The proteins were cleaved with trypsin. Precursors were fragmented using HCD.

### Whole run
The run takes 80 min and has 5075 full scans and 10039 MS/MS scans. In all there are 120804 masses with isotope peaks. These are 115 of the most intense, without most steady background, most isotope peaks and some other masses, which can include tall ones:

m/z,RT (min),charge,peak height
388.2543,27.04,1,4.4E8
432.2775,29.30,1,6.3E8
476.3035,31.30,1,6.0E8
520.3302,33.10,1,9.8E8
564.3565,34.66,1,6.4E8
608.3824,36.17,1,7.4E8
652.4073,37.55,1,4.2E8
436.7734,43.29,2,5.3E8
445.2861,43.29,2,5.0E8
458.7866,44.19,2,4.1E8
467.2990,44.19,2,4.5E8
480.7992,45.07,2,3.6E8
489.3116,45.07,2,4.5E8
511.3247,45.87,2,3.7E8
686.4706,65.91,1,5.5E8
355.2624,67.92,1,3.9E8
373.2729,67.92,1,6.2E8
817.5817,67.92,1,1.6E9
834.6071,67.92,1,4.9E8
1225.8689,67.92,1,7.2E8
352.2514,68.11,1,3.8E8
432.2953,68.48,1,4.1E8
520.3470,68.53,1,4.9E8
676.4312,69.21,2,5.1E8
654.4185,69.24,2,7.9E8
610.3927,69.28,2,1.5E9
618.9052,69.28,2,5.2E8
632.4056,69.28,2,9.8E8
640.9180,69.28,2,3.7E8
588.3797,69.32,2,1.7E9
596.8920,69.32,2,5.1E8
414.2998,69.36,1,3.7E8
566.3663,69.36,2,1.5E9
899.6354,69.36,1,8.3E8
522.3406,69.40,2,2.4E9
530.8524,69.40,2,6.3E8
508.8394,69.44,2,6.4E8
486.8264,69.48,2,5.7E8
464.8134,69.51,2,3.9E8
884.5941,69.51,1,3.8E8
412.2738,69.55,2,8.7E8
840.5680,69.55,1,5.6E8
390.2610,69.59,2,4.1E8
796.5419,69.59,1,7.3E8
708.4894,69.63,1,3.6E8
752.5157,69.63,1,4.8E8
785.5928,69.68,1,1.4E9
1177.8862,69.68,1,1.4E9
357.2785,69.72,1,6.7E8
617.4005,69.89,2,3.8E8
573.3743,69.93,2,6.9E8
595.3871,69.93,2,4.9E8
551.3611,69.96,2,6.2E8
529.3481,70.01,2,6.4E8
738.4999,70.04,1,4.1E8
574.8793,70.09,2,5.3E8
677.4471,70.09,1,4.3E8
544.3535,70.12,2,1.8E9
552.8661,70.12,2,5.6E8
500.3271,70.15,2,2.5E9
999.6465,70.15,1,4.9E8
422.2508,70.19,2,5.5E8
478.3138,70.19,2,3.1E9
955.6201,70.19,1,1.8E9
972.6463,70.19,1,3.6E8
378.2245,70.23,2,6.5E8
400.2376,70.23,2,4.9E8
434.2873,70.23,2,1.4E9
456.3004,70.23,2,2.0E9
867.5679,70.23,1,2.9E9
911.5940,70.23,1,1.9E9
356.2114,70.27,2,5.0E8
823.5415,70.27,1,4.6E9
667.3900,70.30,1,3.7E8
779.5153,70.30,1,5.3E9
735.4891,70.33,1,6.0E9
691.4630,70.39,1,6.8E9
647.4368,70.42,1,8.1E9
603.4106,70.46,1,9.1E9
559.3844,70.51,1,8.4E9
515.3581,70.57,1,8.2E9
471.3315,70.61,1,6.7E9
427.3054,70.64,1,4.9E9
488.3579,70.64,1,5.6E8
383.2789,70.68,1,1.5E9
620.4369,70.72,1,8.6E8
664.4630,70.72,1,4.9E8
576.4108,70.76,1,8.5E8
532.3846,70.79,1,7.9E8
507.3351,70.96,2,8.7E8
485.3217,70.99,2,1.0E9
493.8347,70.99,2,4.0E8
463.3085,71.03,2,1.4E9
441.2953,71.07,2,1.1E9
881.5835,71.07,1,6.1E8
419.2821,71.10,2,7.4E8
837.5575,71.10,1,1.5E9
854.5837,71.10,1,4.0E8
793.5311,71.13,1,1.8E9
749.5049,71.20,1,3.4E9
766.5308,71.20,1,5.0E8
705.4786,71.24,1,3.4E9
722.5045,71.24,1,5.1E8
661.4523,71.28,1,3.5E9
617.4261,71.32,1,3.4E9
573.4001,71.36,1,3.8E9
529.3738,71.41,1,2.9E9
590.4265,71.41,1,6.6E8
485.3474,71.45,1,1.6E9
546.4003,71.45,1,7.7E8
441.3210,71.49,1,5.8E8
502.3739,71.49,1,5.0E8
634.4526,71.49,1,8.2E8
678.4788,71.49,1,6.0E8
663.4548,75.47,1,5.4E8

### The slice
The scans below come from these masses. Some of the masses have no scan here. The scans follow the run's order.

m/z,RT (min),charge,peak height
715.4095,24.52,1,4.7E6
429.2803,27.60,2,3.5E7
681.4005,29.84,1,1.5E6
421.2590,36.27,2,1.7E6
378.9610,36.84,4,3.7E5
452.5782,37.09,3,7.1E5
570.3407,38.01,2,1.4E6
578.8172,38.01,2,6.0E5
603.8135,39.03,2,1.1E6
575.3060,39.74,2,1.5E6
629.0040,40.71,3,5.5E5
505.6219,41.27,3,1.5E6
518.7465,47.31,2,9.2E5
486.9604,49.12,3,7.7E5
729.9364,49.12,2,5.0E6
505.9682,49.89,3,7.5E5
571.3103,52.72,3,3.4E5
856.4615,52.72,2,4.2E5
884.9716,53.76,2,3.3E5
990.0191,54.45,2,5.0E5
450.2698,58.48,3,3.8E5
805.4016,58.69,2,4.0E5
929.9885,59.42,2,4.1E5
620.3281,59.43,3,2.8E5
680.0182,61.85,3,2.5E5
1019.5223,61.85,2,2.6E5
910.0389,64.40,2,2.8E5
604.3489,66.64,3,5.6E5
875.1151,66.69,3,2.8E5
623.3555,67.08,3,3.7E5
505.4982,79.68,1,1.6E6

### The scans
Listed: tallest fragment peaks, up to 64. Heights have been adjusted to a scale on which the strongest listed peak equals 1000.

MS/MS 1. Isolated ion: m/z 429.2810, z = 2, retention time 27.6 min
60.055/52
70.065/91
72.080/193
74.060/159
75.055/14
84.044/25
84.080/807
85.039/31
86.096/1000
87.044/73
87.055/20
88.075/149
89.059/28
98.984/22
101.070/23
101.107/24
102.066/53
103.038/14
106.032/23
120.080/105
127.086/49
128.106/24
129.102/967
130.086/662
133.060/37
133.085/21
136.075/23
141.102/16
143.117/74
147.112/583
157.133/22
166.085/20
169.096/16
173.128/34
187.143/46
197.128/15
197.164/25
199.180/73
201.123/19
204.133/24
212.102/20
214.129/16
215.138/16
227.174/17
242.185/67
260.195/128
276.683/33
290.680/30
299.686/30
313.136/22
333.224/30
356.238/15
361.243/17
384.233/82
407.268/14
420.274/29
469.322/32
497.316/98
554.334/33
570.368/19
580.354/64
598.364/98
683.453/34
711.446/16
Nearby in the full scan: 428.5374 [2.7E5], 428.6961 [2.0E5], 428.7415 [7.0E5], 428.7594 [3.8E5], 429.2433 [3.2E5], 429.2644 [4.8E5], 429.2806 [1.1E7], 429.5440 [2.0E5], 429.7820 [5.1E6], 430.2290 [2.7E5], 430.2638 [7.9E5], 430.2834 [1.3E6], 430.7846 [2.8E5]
Plausible peptides:
  (cam)-RGILTLK 0.55
Peaks accounted for:
86.096 immonium L/I
129.102 y1-H2O
84.080 immonium K-NH3
130.086 y1-NH3
147.112 y1
74.060 immonium T
260.195 y2
497.316 b4
598.364 b5
384.233 b3
199.180 internal IL-CO
242.185 y2-H2O
580.354 b5-H2O
187.143 internal LT-CO
683.453 a6
469.322 a4
299.686 b5²⁺
290.680 b5-H2O²⁺
420.274 p-H2O²⁺
101.107 immonium K
570.368 a5
361.243 y3
227.174 internal IL
214.129 b1
711.446 b6
215.138 internal LT
356.238 a3
197.128 internal LT-H2O

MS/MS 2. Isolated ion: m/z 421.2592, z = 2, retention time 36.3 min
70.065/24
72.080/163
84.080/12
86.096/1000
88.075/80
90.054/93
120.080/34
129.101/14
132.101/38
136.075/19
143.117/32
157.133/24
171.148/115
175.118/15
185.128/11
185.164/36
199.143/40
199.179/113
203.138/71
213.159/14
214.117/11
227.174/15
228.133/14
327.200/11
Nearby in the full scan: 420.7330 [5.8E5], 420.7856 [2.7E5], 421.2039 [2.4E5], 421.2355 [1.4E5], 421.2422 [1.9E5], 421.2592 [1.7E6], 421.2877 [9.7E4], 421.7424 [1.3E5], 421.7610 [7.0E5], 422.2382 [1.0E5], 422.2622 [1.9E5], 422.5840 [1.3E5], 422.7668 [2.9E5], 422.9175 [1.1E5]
Plausible peptides:
  VVAGVAAALA 0.45
Peaks accounted for:
86.096 immonium L/I
72.080 immonium V
171.148 a2
90.054 y1
203.138 y2
199.143 b2
228.133 internal VAG
214.117 internal AAA
327.200 b4
185.128 y2-H2O

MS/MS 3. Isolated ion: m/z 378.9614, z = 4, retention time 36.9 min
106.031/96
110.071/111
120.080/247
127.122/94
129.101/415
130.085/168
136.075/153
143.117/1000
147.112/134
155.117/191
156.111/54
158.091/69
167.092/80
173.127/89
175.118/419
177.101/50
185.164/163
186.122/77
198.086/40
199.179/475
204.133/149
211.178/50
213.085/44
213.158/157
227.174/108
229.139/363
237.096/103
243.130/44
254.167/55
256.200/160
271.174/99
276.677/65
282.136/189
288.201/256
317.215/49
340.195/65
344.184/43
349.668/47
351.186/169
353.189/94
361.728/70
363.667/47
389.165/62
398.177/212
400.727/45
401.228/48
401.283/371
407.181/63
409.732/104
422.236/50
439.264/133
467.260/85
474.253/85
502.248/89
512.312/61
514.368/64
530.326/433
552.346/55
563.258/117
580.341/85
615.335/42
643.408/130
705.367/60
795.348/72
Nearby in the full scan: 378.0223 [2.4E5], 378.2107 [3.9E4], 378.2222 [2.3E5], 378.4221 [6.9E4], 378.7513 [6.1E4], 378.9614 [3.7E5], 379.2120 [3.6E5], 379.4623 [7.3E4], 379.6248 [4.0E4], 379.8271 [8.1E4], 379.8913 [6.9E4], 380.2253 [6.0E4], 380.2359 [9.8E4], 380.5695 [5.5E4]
Plausible peptides:
  (cam)-RHPDYSVSLLLR 0.60
  RH(cam)PDYSVSLLLR 0.10
The site of the modification is ambiguous.
Peaks accounted for, assuming the first:
175.118 y1
401.283 y3
288.201 y2
398.177 b6-H2O²⁺
282.136 b4²⁺
351.186 b2
136.075 immonium Y
110.071 immonium H
271.174 y2-NH3
167.092 b2-H2O²⁺
795.348 b6-H2O
158.091 y1-NH3
514.368 y4
407.181 b6²⁺
363.667 b5²⁺

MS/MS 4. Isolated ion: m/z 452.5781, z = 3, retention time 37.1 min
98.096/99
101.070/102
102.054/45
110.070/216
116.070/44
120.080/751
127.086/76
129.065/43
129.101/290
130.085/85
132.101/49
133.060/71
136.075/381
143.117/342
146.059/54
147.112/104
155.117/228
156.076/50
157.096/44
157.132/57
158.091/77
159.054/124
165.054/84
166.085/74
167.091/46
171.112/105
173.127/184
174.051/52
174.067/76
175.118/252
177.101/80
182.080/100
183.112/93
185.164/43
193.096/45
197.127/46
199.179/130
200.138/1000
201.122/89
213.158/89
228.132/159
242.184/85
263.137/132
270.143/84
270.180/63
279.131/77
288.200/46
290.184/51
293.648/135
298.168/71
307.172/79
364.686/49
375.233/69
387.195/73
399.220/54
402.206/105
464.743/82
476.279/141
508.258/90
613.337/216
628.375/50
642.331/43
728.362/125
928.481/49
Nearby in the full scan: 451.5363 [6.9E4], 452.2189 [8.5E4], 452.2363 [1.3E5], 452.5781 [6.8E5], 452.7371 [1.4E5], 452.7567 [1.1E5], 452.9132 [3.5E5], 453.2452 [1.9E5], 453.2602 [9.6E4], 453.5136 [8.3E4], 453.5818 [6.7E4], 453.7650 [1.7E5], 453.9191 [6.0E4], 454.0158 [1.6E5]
Plausible peptides:
  (cam)-GLLSSLDHTSIR 0.70
Peaks accounted for:
200.138 a2
175.118 y1
110.070 immonium H
613.337 y5
228.132 b2
476.279 y4
728.362 y6
508.258 y9²⁺
464.743 y8²⁺
307.172 y5²⁺
158.091 y1-NH3
298.168 y5-H2O²⁺
375.233 y3
364.686 y6²⁺
928.481 y8
288.200 y2

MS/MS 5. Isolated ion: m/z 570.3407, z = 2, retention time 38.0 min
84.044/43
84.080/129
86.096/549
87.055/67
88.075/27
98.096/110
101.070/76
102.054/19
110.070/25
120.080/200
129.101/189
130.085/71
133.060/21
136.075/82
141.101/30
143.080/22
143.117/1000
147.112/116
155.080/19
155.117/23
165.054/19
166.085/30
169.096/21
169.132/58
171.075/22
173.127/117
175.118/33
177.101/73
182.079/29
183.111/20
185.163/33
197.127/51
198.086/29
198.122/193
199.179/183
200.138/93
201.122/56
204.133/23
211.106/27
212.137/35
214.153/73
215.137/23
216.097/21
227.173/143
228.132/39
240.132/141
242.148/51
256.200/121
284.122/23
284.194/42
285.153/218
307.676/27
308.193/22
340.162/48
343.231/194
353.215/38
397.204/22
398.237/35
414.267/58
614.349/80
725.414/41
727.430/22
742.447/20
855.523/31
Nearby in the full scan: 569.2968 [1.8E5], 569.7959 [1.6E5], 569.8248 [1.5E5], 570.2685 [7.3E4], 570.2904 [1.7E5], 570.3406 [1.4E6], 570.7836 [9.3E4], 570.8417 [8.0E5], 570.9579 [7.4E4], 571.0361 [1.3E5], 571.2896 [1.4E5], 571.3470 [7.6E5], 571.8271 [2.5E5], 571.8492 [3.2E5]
Plausible peptides:
  (cam)-LNIQSLAPVK 0.65
Peaks accounted for:
143.117 a1
86.096 immonium L/I
285.153 b2
343.231 y3
129.101 y1-H2O
84.080 immonium K-NH3
173.127 internal SL-CO
147.112 y1
200.138 internal NI-CO
101.070 immonium Q
214.153 internal IQ-CO
130.085 y1-NH3
87.055 immonium N
169.132 internal PV-CO
414.267 y4
201.122 internal SL
242.148 internal IQ
197.127 internal PV
84.044 immonium Q-NH3
725.414 y7-NH3
228.132 internal NI
398.237 b3
855.523 y8
141.101 internal AP-CO
198.086 internal QS-H2O
169.096 internal AP
216.097 internal QS
183.111 internal SL-H2O
742.447 y7

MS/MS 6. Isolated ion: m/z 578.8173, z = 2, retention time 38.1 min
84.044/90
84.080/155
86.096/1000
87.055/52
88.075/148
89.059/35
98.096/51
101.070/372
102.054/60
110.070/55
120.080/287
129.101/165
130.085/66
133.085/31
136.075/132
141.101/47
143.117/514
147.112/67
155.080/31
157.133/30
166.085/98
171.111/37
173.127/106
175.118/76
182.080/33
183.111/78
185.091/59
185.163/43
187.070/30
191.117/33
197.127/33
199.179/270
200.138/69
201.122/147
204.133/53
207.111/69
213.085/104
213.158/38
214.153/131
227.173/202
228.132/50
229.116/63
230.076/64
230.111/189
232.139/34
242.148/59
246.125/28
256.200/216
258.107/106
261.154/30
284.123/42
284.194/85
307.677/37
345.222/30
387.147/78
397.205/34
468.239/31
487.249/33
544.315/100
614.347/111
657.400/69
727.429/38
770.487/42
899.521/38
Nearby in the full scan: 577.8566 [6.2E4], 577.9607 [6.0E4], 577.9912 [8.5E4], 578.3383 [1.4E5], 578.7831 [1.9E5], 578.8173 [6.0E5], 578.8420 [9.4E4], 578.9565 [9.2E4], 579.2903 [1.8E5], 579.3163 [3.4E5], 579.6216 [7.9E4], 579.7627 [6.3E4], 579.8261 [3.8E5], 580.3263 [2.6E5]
Plausible peptides:
  (cam)-AEELLAQLGR 0.70
Peaks accounted for:
86.096 immonium L/I
101.070 a1
230.111 a2
258.107 b2
544.315 y5
84.044 immonium E-H2O
387.147 b3
175.118 y1
657.400 y6
102.054 immonium E
770.487 y7
899.521 y8
232.139 y2
345.222 y3

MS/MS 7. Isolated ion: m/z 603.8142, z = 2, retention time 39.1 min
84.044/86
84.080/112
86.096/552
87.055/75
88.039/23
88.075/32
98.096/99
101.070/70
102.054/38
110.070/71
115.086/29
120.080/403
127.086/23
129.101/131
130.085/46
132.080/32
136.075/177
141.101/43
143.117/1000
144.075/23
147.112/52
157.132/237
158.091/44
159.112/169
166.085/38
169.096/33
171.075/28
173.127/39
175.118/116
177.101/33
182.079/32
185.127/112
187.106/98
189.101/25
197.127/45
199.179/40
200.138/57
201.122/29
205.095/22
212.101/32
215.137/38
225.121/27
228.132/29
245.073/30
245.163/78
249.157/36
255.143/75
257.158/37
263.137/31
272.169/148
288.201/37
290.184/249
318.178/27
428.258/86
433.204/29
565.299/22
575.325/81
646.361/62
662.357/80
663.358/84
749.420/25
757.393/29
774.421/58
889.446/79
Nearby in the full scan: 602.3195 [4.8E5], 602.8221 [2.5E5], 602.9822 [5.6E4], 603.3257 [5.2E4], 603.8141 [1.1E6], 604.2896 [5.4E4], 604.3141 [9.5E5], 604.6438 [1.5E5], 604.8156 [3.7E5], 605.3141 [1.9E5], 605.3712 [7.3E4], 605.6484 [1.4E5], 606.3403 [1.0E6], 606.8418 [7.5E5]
Plausible peptides:
  (cam)-LFDQAFGVPR 0.75
Peaks accounted for:
143.117 a1
86.096 immonium L/I
120.080 immonium F
290.184 a2
272.169 y2
175.118 y1
428.258 y4
84.044 immonium Q-NH3
575.325 y5
889.446 y8
255.143 y2-NH3
101.070 immonium Q
646.361 y6
774.421 y7
197.127 internal VP
158.091 y1-NH3
177.101 internal FG-CO
433.204 b3
757.393 y7-NH3
318.178 b2
88.039 immonium D
205.095 internal FG

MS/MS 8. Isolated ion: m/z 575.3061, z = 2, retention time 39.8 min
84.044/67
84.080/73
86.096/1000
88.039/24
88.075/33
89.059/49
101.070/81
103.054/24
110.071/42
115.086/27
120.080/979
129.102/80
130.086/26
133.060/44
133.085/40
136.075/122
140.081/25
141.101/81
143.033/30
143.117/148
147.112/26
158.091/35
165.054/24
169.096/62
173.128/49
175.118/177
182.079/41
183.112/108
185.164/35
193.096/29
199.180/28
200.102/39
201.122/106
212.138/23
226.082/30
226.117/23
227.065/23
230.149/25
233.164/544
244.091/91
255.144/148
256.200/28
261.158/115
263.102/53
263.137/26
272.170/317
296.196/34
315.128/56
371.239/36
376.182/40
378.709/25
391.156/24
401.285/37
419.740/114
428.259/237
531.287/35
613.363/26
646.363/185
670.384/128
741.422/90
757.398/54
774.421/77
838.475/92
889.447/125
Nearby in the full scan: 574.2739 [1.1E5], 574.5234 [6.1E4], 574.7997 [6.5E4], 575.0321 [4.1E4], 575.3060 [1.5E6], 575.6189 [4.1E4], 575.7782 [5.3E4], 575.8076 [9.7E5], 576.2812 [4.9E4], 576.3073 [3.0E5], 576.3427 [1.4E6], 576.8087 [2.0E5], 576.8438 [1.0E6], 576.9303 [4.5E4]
Plausible peptides:
  LFDQAFGVPR 0.99
Peaks accounted for:
86.096 immonium L/I
120.080 immonium F
233.164 a2
272.170 y2
428.259 y4
646.363 y6
175.118 y1
255.144 y2-NH3
889.447 y8
261.158 b2
244.091 internal DQ
101.070 immonium Q
774.421 y7
84.044 immonium Q-NH3
315.128 internal DQA
757.398 y7-NH3
263.102 internal FD
376.182 b3
200.102 internal QA
371.239 y3
158.091 y1-NH3
88.039 immonium D
391.156 internal FDQ

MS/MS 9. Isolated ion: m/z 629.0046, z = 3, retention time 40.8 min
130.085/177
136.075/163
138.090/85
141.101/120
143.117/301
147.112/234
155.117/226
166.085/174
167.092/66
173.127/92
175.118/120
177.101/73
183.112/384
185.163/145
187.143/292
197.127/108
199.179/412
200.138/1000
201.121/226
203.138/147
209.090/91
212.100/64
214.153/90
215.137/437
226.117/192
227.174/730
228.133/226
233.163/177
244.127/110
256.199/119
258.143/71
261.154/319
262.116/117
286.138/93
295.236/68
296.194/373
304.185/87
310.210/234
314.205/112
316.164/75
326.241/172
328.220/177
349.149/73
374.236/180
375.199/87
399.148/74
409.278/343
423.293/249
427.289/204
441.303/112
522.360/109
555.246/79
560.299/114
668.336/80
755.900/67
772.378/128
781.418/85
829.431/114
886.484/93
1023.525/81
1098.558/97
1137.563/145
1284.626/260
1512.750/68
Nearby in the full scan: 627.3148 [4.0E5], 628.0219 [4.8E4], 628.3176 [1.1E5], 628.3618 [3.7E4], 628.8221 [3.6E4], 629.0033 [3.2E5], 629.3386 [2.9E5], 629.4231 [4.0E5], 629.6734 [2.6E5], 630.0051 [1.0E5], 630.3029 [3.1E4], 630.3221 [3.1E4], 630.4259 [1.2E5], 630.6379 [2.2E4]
Plausible peptides:
  NLFNNQLLRPDADLNK 0.90
Peaks accounted for:
200.138 a2
261.154 y2
147.112 y1
228.133 b2
374.236 y3
130.085 y1-NH3
772.378 y7
829.431 y14²⁺
560.299 y5
244.127 y2-NH3
375.199 b3
399.148 internal PDAD
755.900 y13²⁺

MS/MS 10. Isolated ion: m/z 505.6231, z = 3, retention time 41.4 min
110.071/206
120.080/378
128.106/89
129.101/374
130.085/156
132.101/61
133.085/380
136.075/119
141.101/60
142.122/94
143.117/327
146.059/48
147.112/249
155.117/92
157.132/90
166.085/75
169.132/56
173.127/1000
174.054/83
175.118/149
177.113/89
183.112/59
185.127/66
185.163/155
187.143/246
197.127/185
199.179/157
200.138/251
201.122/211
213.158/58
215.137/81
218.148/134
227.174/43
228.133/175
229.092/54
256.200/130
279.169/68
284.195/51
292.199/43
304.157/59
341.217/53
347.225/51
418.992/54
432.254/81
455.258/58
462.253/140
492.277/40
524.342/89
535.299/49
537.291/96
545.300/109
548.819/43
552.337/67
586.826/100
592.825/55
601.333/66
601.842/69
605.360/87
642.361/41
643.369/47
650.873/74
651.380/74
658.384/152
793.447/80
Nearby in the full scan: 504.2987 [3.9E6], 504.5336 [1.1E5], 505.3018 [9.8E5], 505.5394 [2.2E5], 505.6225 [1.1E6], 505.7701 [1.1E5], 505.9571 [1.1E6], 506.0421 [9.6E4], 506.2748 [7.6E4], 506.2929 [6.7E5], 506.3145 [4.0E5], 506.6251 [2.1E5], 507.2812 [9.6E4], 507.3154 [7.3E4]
Plausible peptides:
  TVLIM(cam)ELINNVAK 0.60
  TVLIME(cam)LINNVAK 0.10
The site of the modification is ambiguous.
Peaks accounted for, assuming the first:
173.127 a2
129.101 y1-H2O
200.138 y2-H2O
147.112 y1
201.122 b2
130.085 y1-NH3
658.384 y6
218.148 y2
545.300 y5
601.333 y10²⁺
183.112 b2-H2O
455.258 internal LINN
341.217 internal LIN

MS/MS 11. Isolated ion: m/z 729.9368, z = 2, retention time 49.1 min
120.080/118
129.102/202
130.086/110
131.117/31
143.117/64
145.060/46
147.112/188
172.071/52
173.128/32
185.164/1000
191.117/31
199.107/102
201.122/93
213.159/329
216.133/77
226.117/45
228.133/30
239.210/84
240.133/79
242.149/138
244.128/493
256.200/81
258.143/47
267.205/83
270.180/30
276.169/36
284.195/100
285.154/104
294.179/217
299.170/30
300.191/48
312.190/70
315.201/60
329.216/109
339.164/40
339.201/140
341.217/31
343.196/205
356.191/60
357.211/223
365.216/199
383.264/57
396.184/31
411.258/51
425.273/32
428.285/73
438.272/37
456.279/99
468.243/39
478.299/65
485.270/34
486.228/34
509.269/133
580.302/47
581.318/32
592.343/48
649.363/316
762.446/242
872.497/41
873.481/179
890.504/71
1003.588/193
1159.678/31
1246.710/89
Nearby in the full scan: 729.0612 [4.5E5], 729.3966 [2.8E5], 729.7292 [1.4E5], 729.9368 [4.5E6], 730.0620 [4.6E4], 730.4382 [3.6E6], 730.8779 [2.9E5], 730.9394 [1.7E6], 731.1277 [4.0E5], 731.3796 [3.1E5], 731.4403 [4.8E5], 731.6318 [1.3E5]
Plausible peptides:
  VISGVLQLGNIAFK 0.99
Peaks accounted for:
185.164 a2
244.128 internal SGV
213.159 b2
649.363 y6
762.446 y7
357.211 b4
294.179 y2
129.102 y1-H2O
365.216 y3
1003.588 y9
147.112 y1
873.481 y8-NH3
339.201 b4-H2O
242.149 internal LQ
120.080 immonium F
130.086 y1-NH3
329.216 a4
285.154 internal LGN
456.279 b5
201.122 internal IS
1246.710 y12
240.133 internal ISG-H2O
428.285 a5
890.504 y8
478.299 y4
356.191 internal GNIA
172.071 internal GN
300.191 b3
592.343 y5
258.143 internal ISG
145.060 internal SG
226.117 internal SGV-H2O
438.272 b5-H2O
276.169 y2-H2O
173.128 internal IS-CO
341.217 internal VLQ
1159.678 y11
228.133 internal NI
299.170 internal QLG
270.180 internal GVL

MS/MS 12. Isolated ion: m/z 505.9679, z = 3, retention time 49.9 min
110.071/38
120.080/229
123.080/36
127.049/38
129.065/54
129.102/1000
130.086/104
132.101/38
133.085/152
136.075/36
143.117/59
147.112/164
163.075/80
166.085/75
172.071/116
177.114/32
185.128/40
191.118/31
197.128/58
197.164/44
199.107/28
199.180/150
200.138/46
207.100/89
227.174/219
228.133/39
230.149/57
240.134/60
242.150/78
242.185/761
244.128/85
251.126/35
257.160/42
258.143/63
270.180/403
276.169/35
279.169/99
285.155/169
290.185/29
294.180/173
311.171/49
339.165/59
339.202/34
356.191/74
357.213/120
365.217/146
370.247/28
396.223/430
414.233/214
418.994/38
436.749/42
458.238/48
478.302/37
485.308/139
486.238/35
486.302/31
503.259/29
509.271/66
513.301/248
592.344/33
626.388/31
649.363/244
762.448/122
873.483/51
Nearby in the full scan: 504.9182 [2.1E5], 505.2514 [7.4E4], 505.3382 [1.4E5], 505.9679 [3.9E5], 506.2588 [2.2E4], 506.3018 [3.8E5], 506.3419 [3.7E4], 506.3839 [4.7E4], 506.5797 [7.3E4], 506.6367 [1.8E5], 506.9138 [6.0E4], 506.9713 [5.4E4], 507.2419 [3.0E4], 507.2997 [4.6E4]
Against scan 11, the neutral mass is about 57.02 Da heavier. Recurring here: scan 11's y1, y2, y3, y4, y5, y6 and y7. Shifted by that mass: scan 11's b2 to 270.180, b3 to 357.213, b4 to 414.233, b5 to 513.301.
Plausible peptides:
  (cam)-VISGVLQLGNIAFK 0.75
Peaks accounted for:
129.102 a1
242.185 a2
396.223 b4-H2O
270.180 b2
513.301 b5
649.363 y6
120.080 immonium F
414.233 b4
294.180 y2
285.155 internal LGN
147.112 y1
365.217 y3
485.308 a5
762.448 y7
357.213 b3
172.071 internal GN
130.086 y1-NH3
244.128 internal SGV
242.150 internal LQ
356.191 internal GNIA
258.143 internal ISG
240.134 internal ISG-H2O
873.483 y8-NH3
200.138 internal NI-CO
185.128 internal IA
228.133 internal NI
478.302 y4
276.169 y2-H2O
339.202 b3-H2O
592.344 y5
626.388 b6

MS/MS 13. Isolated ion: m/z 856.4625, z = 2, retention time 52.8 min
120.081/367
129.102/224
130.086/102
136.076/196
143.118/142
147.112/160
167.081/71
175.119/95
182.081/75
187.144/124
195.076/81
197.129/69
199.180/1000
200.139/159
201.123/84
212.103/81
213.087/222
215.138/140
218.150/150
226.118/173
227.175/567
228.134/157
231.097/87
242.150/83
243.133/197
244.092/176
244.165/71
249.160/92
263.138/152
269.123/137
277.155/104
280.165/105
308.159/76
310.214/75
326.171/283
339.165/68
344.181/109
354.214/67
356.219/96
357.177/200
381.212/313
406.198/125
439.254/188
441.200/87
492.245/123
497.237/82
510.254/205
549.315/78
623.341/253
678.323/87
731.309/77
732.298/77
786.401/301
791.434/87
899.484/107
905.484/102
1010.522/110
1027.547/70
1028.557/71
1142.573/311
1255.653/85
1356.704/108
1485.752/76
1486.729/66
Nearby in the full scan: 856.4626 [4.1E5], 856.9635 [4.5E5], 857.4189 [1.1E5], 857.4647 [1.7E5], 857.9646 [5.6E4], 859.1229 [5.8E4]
Plausible peptides:
  LLETIDQLYLEYAK 0.99
Peaks accounted for:
199.180 a2
227.175 b2
381.212 y3
1142.573 y9
786.401 y6
326.171 internal LET-H2O
623.341 y5
129.102 y1-H2O
213.087 internal ET-H2O
510.254 y4
357.177 internal IDQ
243.133 internal LE
136.076 immonium Y
439.254 b4-H2O
244.092 internal DQ
147.112 y1
200.139 y2-H2O
218.150 y2
215.138 internal TI
406.198 internal YLE
187.144 internal TI-CO
492.245 y4-H2O
1010.522 y8-NH3
344.181 internal LET
1356.704 y11
899.484 y7
277.155 internal LY
130.086 y1-NH3
356.219 b3
249.160 internal LY-CO
231.097 internal ET
1255.653 y10
201.123 y2-NH3
242.150 internal QL
1485.752 y12
1028.557 y8 13C
1027.547 y8
197.129 internal TI-H2O

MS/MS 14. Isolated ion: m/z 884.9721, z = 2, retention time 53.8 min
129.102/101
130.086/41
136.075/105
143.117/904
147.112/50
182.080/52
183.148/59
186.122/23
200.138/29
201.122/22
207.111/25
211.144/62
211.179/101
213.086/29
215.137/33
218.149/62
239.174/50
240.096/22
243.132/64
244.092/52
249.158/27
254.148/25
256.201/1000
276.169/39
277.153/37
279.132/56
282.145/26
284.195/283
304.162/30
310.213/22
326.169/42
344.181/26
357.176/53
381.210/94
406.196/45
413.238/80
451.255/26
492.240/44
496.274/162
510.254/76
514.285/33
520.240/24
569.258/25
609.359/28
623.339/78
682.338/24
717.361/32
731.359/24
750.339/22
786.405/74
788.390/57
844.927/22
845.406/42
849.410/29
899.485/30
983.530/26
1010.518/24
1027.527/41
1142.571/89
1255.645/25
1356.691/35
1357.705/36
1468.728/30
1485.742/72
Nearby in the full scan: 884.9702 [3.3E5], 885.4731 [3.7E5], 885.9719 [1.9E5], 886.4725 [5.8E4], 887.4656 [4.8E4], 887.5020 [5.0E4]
Compared with scan 13, this peptide measures about 57.02 Da heavier. The peaks in common include scan 13's y5, y6, y7, y8, y9, y10, y11 and y12. Shifted by that mass: scan 13's b2 to 284.195, b3 to 413.238.
Plausible peptides:
  (cam)-LLETIDQLYLEYAK 0.70
Peaks accounted for:
256.201 a2
143.117 a1
284.195 b2
496.274 b4-H2O
136.075 immonium Y
129.102 y1-H2O
381.210 y3
1142.571 y9
413.238 b3
623.339 y5
510.254 y4
786.405 y6
1485.742 y12
243.132 internal LE
218.149 y2
357.176 internal IDQ
244.092 internal DQ
147.112 y1
406.196 internal YLE
492.240 y4-H2O
326.169 internal LET-H2O
1027.527 y8
130.086 y1-NH3
277.153 internal LY
1357.705 y11 13C
1356.691 y11
514.285 b4
215.137 internal TI
899.485 y7
1468.728 y12-NH3
200.138 y2-H2O
609.359 b5-H2O
249.158 internal LY-CO
983.530 b8
344.181 internal LET
569.258 internal YLEY
1255.645 y10
1010.518 y8-NH3
520.240 internal DQLY
201.122 y2-NH3

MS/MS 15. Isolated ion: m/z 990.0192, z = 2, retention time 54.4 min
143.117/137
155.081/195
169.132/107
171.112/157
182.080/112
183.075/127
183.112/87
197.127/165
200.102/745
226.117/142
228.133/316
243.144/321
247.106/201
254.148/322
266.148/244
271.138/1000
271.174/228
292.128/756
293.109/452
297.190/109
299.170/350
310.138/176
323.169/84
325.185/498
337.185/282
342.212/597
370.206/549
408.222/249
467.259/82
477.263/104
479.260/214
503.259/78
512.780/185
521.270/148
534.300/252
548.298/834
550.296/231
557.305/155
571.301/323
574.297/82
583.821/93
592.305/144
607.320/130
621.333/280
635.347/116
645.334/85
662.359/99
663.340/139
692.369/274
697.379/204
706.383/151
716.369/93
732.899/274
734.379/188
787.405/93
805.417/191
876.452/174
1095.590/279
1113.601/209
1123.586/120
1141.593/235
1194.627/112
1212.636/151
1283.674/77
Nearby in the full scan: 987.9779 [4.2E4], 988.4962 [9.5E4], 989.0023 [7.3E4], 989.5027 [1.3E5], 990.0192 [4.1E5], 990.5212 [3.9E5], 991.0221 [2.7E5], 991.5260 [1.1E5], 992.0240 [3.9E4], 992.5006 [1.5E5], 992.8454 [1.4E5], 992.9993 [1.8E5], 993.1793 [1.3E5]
Plausible peptides:
  LGMVQAIMSARNASAASTAK via the M+1 peak 0.40
Peaks accounted for:
548.298 y6
571.301 b11-NH3²⁺
1141.593 b11-NH3
171.112 b2
706.383 y8
663.340 b13-H2O²⁺
143.117 a2
635.347 y7
477.263 y5
716.369 y15-H2O²⁺

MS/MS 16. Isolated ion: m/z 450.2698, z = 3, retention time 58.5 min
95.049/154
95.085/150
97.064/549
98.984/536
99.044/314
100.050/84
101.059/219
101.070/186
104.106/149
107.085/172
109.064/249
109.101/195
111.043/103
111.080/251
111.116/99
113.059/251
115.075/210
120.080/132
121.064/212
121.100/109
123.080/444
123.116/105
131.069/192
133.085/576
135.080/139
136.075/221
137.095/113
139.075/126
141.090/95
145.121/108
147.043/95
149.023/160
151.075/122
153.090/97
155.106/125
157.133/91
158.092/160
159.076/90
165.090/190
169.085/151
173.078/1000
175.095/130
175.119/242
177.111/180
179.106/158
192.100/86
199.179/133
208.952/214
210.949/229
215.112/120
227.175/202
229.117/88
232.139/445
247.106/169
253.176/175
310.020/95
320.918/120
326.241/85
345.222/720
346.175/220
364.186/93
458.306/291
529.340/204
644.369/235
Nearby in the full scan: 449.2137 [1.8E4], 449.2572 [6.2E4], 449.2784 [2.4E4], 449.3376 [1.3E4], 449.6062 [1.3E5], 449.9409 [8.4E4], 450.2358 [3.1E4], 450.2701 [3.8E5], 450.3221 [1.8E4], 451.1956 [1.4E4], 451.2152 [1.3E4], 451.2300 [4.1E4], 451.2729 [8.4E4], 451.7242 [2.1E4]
Plausible peptides:
  YTVLLLDALLGR via the M+2 peak 0.90
Peaks accounted for:
345.222 y3
232.139 y2
458.306 y4
175.119 y1
644.369 y6
136.075 immonium Y
346.175 b3-H2O
529.340 y5
247.106 b2-H2O
158.092 y1-NH3
215.112 y2-NH3
364.186 b3
326.241 internal VLL

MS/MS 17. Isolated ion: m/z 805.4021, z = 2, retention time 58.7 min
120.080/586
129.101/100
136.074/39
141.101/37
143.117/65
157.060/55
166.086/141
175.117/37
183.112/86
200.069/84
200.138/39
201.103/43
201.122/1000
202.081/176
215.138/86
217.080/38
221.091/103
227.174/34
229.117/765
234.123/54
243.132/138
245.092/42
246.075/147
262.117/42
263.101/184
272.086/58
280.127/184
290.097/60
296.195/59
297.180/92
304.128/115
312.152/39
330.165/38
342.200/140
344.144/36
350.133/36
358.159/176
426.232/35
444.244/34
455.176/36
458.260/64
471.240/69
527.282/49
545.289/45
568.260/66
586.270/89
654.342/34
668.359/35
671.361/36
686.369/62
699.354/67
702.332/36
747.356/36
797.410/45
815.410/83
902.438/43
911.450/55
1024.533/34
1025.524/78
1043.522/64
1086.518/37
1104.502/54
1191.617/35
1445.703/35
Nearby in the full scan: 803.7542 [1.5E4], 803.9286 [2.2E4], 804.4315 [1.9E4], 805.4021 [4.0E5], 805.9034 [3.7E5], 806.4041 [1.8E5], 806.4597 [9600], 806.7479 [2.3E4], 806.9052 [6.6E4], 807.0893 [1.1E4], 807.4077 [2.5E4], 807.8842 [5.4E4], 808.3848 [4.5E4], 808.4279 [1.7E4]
Plausible peptides:
  DLIEDLKSELSSNF 0.99
Peaks accounted for:
201.122 a2
229.117 b2
120.080 immonium F
263.101 y2-NH3
280.127 y2
358.159 internal IED
202.081 internal SN
166.086 y1
342.200 b3
243.132 internal IE
586.270 b5
215.138 internal IE-CO
1025.524 b9-H2O
471.240 b4
699.354 b6
568.260 b5-H2O
1043.522 b9
458.260 internal LKSE
911.450 y8
262.117 y2-H2O
312.152 internal SEL-H2O
217.080 internal SE
330.165 internal SEL
350.133 y3-NH3
671.361 a6
444.244 internal DLKS
227.174 internal LI
1024.533 y9

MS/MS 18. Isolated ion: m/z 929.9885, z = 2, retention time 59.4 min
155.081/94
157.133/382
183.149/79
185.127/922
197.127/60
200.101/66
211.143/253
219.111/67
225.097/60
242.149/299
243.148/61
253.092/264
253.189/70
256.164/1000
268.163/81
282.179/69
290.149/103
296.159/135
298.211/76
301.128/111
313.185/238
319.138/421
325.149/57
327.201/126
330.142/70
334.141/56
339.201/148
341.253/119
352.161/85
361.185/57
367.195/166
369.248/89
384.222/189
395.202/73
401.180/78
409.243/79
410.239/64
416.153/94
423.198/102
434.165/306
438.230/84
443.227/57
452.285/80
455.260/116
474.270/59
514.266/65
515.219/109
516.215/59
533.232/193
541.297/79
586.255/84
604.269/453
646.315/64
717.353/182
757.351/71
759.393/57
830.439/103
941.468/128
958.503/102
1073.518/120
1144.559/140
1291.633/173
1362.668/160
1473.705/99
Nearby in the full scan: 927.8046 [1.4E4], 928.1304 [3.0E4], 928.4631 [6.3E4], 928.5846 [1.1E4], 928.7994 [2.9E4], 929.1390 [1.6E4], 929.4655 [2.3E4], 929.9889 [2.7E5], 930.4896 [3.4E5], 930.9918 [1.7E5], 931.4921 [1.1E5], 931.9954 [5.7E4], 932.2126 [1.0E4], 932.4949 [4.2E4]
Plausible peptides:
  IAALQAFADQLIAVDHY 0.99
Peaks accounted for:
256.164 b3
185.127 b2
604.269 y5
319.138 y2
157.133 a2
434.165 y3
242.149 internal LQ
253.092 internal DH
313.185 internal ALQ
533.232 y4
384.222 internal AALQ
717.353 y6
1291.633 y11
1362.668 y12
1144.559 y10
941.468 y8-NH3
1073.518 y9
341.253 a4
301.128 y2-H2O
515.219 y4-H2O
830.439 y7
290.149 internal AFA
958.503 y8
423.198 internal AVDH
1473.705 y13-NH3
416.153 y3-H2O
369.248 b4
352.161 internal VDH
586.255 y5-H2O
298.211 internal LIA
219.111 internal AF
200.101 internal QA
646.315 y11²⁺
225.097 internal DH-CO
334.141 internal FAD

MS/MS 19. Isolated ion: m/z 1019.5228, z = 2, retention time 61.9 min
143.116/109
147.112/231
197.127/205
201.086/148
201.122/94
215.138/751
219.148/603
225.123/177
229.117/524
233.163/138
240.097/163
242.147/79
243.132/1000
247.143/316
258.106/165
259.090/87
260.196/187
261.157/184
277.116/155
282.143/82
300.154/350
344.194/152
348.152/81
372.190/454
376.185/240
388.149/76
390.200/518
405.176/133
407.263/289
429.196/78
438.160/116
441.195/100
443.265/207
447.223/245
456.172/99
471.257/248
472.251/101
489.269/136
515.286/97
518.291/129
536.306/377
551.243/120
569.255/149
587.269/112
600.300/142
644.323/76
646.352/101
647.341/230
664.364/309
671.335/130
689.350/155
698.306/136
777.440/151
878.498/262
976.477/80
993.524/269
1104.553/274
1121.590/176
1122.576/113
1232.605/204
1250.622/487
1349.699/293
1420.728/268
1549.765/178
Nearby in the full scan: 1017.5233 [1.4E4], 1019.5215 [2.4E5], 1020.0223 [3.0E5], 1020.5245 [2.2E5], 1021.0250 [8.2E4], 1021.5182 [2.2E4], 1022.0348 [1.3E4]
Plausible peptides:
  ELFVEAVEQDTLQEFLK 0.99
Peaks accounted for:
243.132 b2
215.138 a2
219.148 internal FV-CO
229.117 internal VE
390.200 b3
1250.622 y10
372.190 b3-H2O
536.306 y4
300.154 internal VEA
247.143 internal FV
664.364 y5
1349.699 y11
407.263 y3
1104.553 y9-NH3
993.524 y8
1420.728 y12
878.498 y7
471.257 b4-H2O
447.223 internal FVEA
376.185 internal FVE
147.112 y1
647.341 y5-NH3
1232.605 y10-H2O
260.196 y2
261.157 internal LF
1549.765 y13
225.123 b2-H2O
1121.590 y9
258.106 internal EQ
240.097 internal EQ-H2O
689.350 b6
277.116 internal EF
777.440 y6
201.086 internal EA
600.300 b5-H2O
233.163 internal LF-CO
489.269 b4
405.176 internal QEF
671.335 b6-H2O
518.291 y4-H2O
646.352 y5-H2O
201.122 internal VE-CO
282.143 internal VEA-H2O
242.147 internal LQ
429.196 internal EAVE

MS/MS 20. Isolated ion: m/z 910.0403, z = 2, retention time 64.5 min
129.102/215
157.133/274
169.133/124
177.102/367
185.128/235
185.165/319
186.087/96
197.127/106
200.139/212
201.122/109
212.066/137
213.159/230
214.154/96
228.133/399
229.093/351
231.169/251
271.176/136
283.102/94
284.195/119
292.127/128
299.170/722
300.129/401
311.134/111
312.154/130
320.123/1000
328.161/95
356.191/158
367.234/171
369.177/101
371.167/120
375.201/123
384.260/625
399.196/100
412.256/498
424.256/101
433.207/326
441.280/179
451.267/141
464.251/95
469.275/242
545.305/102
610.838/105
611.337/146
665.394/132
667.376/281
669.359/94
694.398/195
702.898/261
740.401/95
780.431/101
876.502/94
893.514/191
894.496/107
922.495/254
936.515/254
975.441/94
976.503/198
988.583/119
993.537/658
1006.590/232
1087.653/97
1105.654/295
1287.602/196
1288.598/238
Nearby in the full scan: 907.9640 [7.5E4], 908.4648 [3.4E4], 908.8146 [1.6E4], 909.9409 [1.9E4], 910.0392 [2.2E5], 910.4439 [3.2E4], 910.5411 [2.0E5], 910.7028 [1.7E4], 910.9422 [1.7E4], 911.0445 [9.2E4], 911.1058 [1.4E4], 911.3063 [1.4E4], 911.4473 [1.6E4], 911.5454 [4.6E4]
Plausible peptides:
  ALGGIGPVDLLVNNAALVI 0.99
Peaks accounted for:
299.170 b4
384.260 a5
412.256 b5
300.129 internal NNA
228.133 internal LGG
1105.654 b12
157.133 a2
231.169 y2
469.275 b6
185.128 b2
1006.590 b11
213.159 y2-H2O
893.514 b10
441.280 a6
367.234 internal IGPV
451.267 b6-H2O
271.176 a4
665.394 b8
312.154 internal PVD
371.167 internal NNAA
284.195 internal ALV
988.583 b11-H2O
780.431 b9
369.177 internal GPVD
399.196 internal VNNA
1087.653 b12-H2O
214.154 a3
328.161 internal VNN

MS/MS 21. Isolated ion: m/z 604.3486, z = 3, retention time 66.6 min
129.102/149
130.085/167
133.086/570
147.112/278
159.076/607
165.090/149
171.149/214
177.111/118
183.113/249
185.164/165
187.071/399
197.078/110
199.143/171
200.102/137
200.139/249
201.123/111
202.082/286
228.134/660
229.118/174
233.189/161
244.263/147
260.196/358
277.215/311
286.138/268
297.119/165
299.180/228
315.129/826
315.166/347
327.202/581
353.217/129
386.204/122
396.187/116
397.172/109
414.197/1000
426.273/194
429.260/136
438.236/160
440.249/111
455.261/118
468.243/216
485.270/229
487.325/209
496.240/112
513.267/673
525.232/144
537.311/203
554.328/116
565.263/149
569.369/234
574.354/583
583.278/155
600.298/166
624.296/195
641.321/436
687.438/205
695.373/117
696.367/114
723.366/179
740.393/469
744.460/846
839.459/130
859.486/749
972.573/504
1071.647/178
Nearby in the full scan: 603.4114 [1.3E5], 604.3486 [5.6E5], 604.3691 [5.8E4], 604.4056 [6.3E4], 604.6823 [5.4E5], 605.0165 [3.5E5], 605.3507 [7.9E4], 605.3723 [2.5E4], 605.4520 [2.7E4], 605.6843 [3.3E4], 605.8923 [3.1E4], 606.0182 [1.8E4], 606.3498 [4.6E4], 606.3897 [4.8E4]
Plausible peptides:
  DAQVVQVVLDGLSNILK 0.99
Peaks accounted for:
414.197 b4
744.460 y7
315.129 b3
859.486 y8
513.267 b5
228.134 internal QV
159.076 a2
574.354 y5
327.202 internal QVV
972.573 y9
740.393 b7
641.321 b6
187.071 b2
260.196 y2
315.166 internal LSN
202.082 internal SN
147.112 y1
286.138 internal LDG
200.139 internal QV-CO
183.113 internal LS-H2O
485.270 a5
171.149 internal VV-CO
487.325 y4
687.438 y6
624.296 b6-NH3
426.273 internal VVQV
723.366 b7-NH3
1071.647 y10
229.118 internal LD
199.143 internal VV
130.085 y1-NH3
297.119 b3-H2O
129.102 y1-H2O
200.102 internal AQ
839.459 b8
386.204 a4
455.261 internal QVVQ
396.187 b4-H2O
496.240 b5-NH3
201.123 internal LS
397.172 b4-NH3

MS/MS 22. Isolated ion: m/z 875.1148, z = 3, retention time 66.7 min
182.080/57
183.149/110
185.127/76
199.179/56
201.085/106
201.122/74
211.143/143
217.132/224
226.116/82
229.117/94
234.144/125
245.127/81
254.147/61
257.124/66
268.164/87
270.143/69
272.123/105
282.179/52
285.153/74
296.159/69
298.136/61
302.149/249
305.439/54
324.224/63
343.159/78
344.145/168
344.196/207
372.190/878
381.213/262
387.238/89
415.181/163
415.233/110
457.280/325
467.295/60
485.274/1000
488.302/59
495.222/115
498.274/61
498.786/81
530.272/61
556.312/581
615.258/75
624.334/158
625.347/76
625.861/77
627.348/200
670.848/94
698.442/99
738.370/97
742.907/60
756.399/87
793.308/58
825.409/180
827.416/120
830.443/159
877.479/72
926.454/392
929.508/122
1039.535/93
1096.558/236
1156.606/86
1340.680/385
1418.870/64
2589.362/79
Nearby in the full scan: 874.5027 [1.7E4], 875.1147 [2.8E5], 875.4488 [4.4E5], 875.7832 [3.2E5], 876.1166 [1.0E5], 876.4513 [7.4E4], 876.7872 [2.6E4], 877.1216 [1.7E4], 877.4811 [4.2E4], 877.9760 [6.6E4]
Plausible peptides:
  Q(-nh3)FLLAAEAIDDIPFGITSNSGVFSK 0.70
Peaks accounted for:
485.274 b4
372.190 b3
556.312 b5
926.454 y9
1340.680 y13
457.280 a4
381.213 y3
302.149 internal PFG
1096.558 y11
217.132 internal PF-CO
344.196 a3
627.348 b6
825.409 y8
344.145 internal IDD
415.181 internal AIDD
624.334 y6
211.143 internal IP
234.144 y2
415.233 internal IPFG
183.149 internal IP-CO
201.085 internal AE
272.123 internal AAE
738.370 y7
229.117 internal ID
670.848 y13²⁺
1039.535 y10
245.127 internal PF
343.159 internal AAEA
185.127 internal LA
201.122 internal ID-CO

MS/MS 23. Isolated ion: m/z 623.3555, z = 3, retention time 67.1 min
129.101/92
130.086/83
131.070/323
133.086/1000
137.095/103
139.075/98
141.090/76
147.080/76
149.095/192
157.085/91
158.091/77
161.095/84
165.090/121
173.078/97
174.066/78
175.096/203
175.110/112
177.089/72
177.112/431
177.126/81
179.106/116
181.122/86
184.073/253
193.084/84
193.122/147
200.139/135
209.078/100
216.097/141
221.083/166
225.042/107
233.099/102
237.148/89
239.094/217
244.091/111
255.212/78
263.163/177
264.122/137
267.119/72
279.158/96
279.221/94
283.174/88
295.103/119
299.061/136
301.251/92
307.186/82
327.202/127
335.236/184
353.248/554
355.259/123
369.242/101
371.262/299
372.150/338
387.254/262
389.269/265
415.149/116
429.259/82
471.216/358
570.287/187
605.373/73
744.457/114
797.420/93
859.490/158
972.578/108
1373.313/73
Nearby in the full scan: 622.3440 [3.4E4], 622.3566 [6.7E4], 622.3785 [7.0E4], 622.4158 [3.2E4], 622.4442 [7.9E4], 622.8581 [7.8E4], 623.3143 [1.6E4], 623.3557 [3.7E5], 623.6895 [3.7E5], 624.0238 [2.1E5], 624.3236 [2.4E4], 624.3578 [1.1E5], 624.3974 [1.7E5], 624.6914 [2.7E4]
Compared with scan 21, the neutral mass is about 57.02 Da heavier. The peaks in common include that scan's y7, y8 and y9. Moved by the same mass: scan 21's b2 to 244.091, b3 to 372.150, b4 to 471.216, b5 to 570.287, b7 to 797.420.
Plausible peptides:
  (cam)-DAQVVQVVLDGLSNILK 0.75
Peaks accounted for:
471.216 b4
372.150 b3
570.287 b5
859.490 y8
216.097 a2
744.457 y7
244.091 b2
972.578 y9
797.420 b7
129.101 y1-H2O
130.086 y1-NH3

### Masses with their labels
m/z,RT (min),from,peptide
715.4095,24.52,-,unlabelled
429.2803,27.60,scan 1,(cam)-RGILTLK (uncertain)
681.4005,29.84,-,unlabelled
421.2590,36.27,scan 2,VVAGVAAALA (only a guess)
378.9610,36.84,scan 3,(cam)-RHPDYSVSLLLR (uncertain)
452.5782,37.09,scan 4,(cam)-GLLSSLDHTSIR (uncertain)
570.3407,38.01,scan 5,(cam)-LNIQSLAPVK (uncertain)
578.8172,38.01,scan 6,(cam)-AEELLAQLGR (uncertain)
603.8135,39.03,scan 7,(cam)-LFDQAFGVPR (uncertain)
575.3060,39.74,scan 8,LFDQAFGVPR
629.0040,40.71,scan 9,NLFNNQLLRPDADLNK
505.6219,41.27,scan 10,TVLIM(cam)ELINNVAK (uncertain)
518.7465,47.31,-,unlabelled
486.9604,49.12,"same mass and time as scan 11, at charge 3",VISGVLQLGNIAFK
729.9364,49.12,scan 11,VISGVLQLGNIAFK
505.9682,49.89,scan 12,(cam)-VISGVLQLGNIAFK (uncertain)
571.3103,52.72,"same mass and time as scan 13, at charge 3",LLETIDQLYLEYAK
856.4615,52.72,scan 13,LLETIDQLYLEYAK
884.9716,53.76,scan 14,(cam)-LLETIDQLYLEYAK (uncertain)
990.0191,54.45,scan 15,LGMVQAIMSARNASAASTAK via the M+1 peak (only a guess)
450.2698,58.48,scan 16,YTVLLLDALLGR via the M+2 peak
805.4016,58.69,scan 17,DLIEDLKSELSSNF
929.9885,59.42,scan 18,IAALQAFADQLIAVDHY
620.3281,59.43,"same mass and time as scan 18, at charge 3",IAALQAFADQLIAVDHY
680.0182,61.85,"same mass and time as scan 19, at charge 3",ELFVEAVEQDTLQEFLK
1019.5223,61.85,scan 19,ELFVEAVEQDTLQEFLK
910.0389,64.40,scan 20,ALGGIGPVDLLVNNAALVI
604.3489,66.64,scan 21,DAQVVQVVLDGLSNILK
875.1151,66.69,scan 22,Q(-nh3)FLLAAEAIDDIPFGITSNSGVFSK (uncertain)
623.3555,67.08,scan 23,(cam)-DAQVVQVVLDGLSNILK (uncertain)
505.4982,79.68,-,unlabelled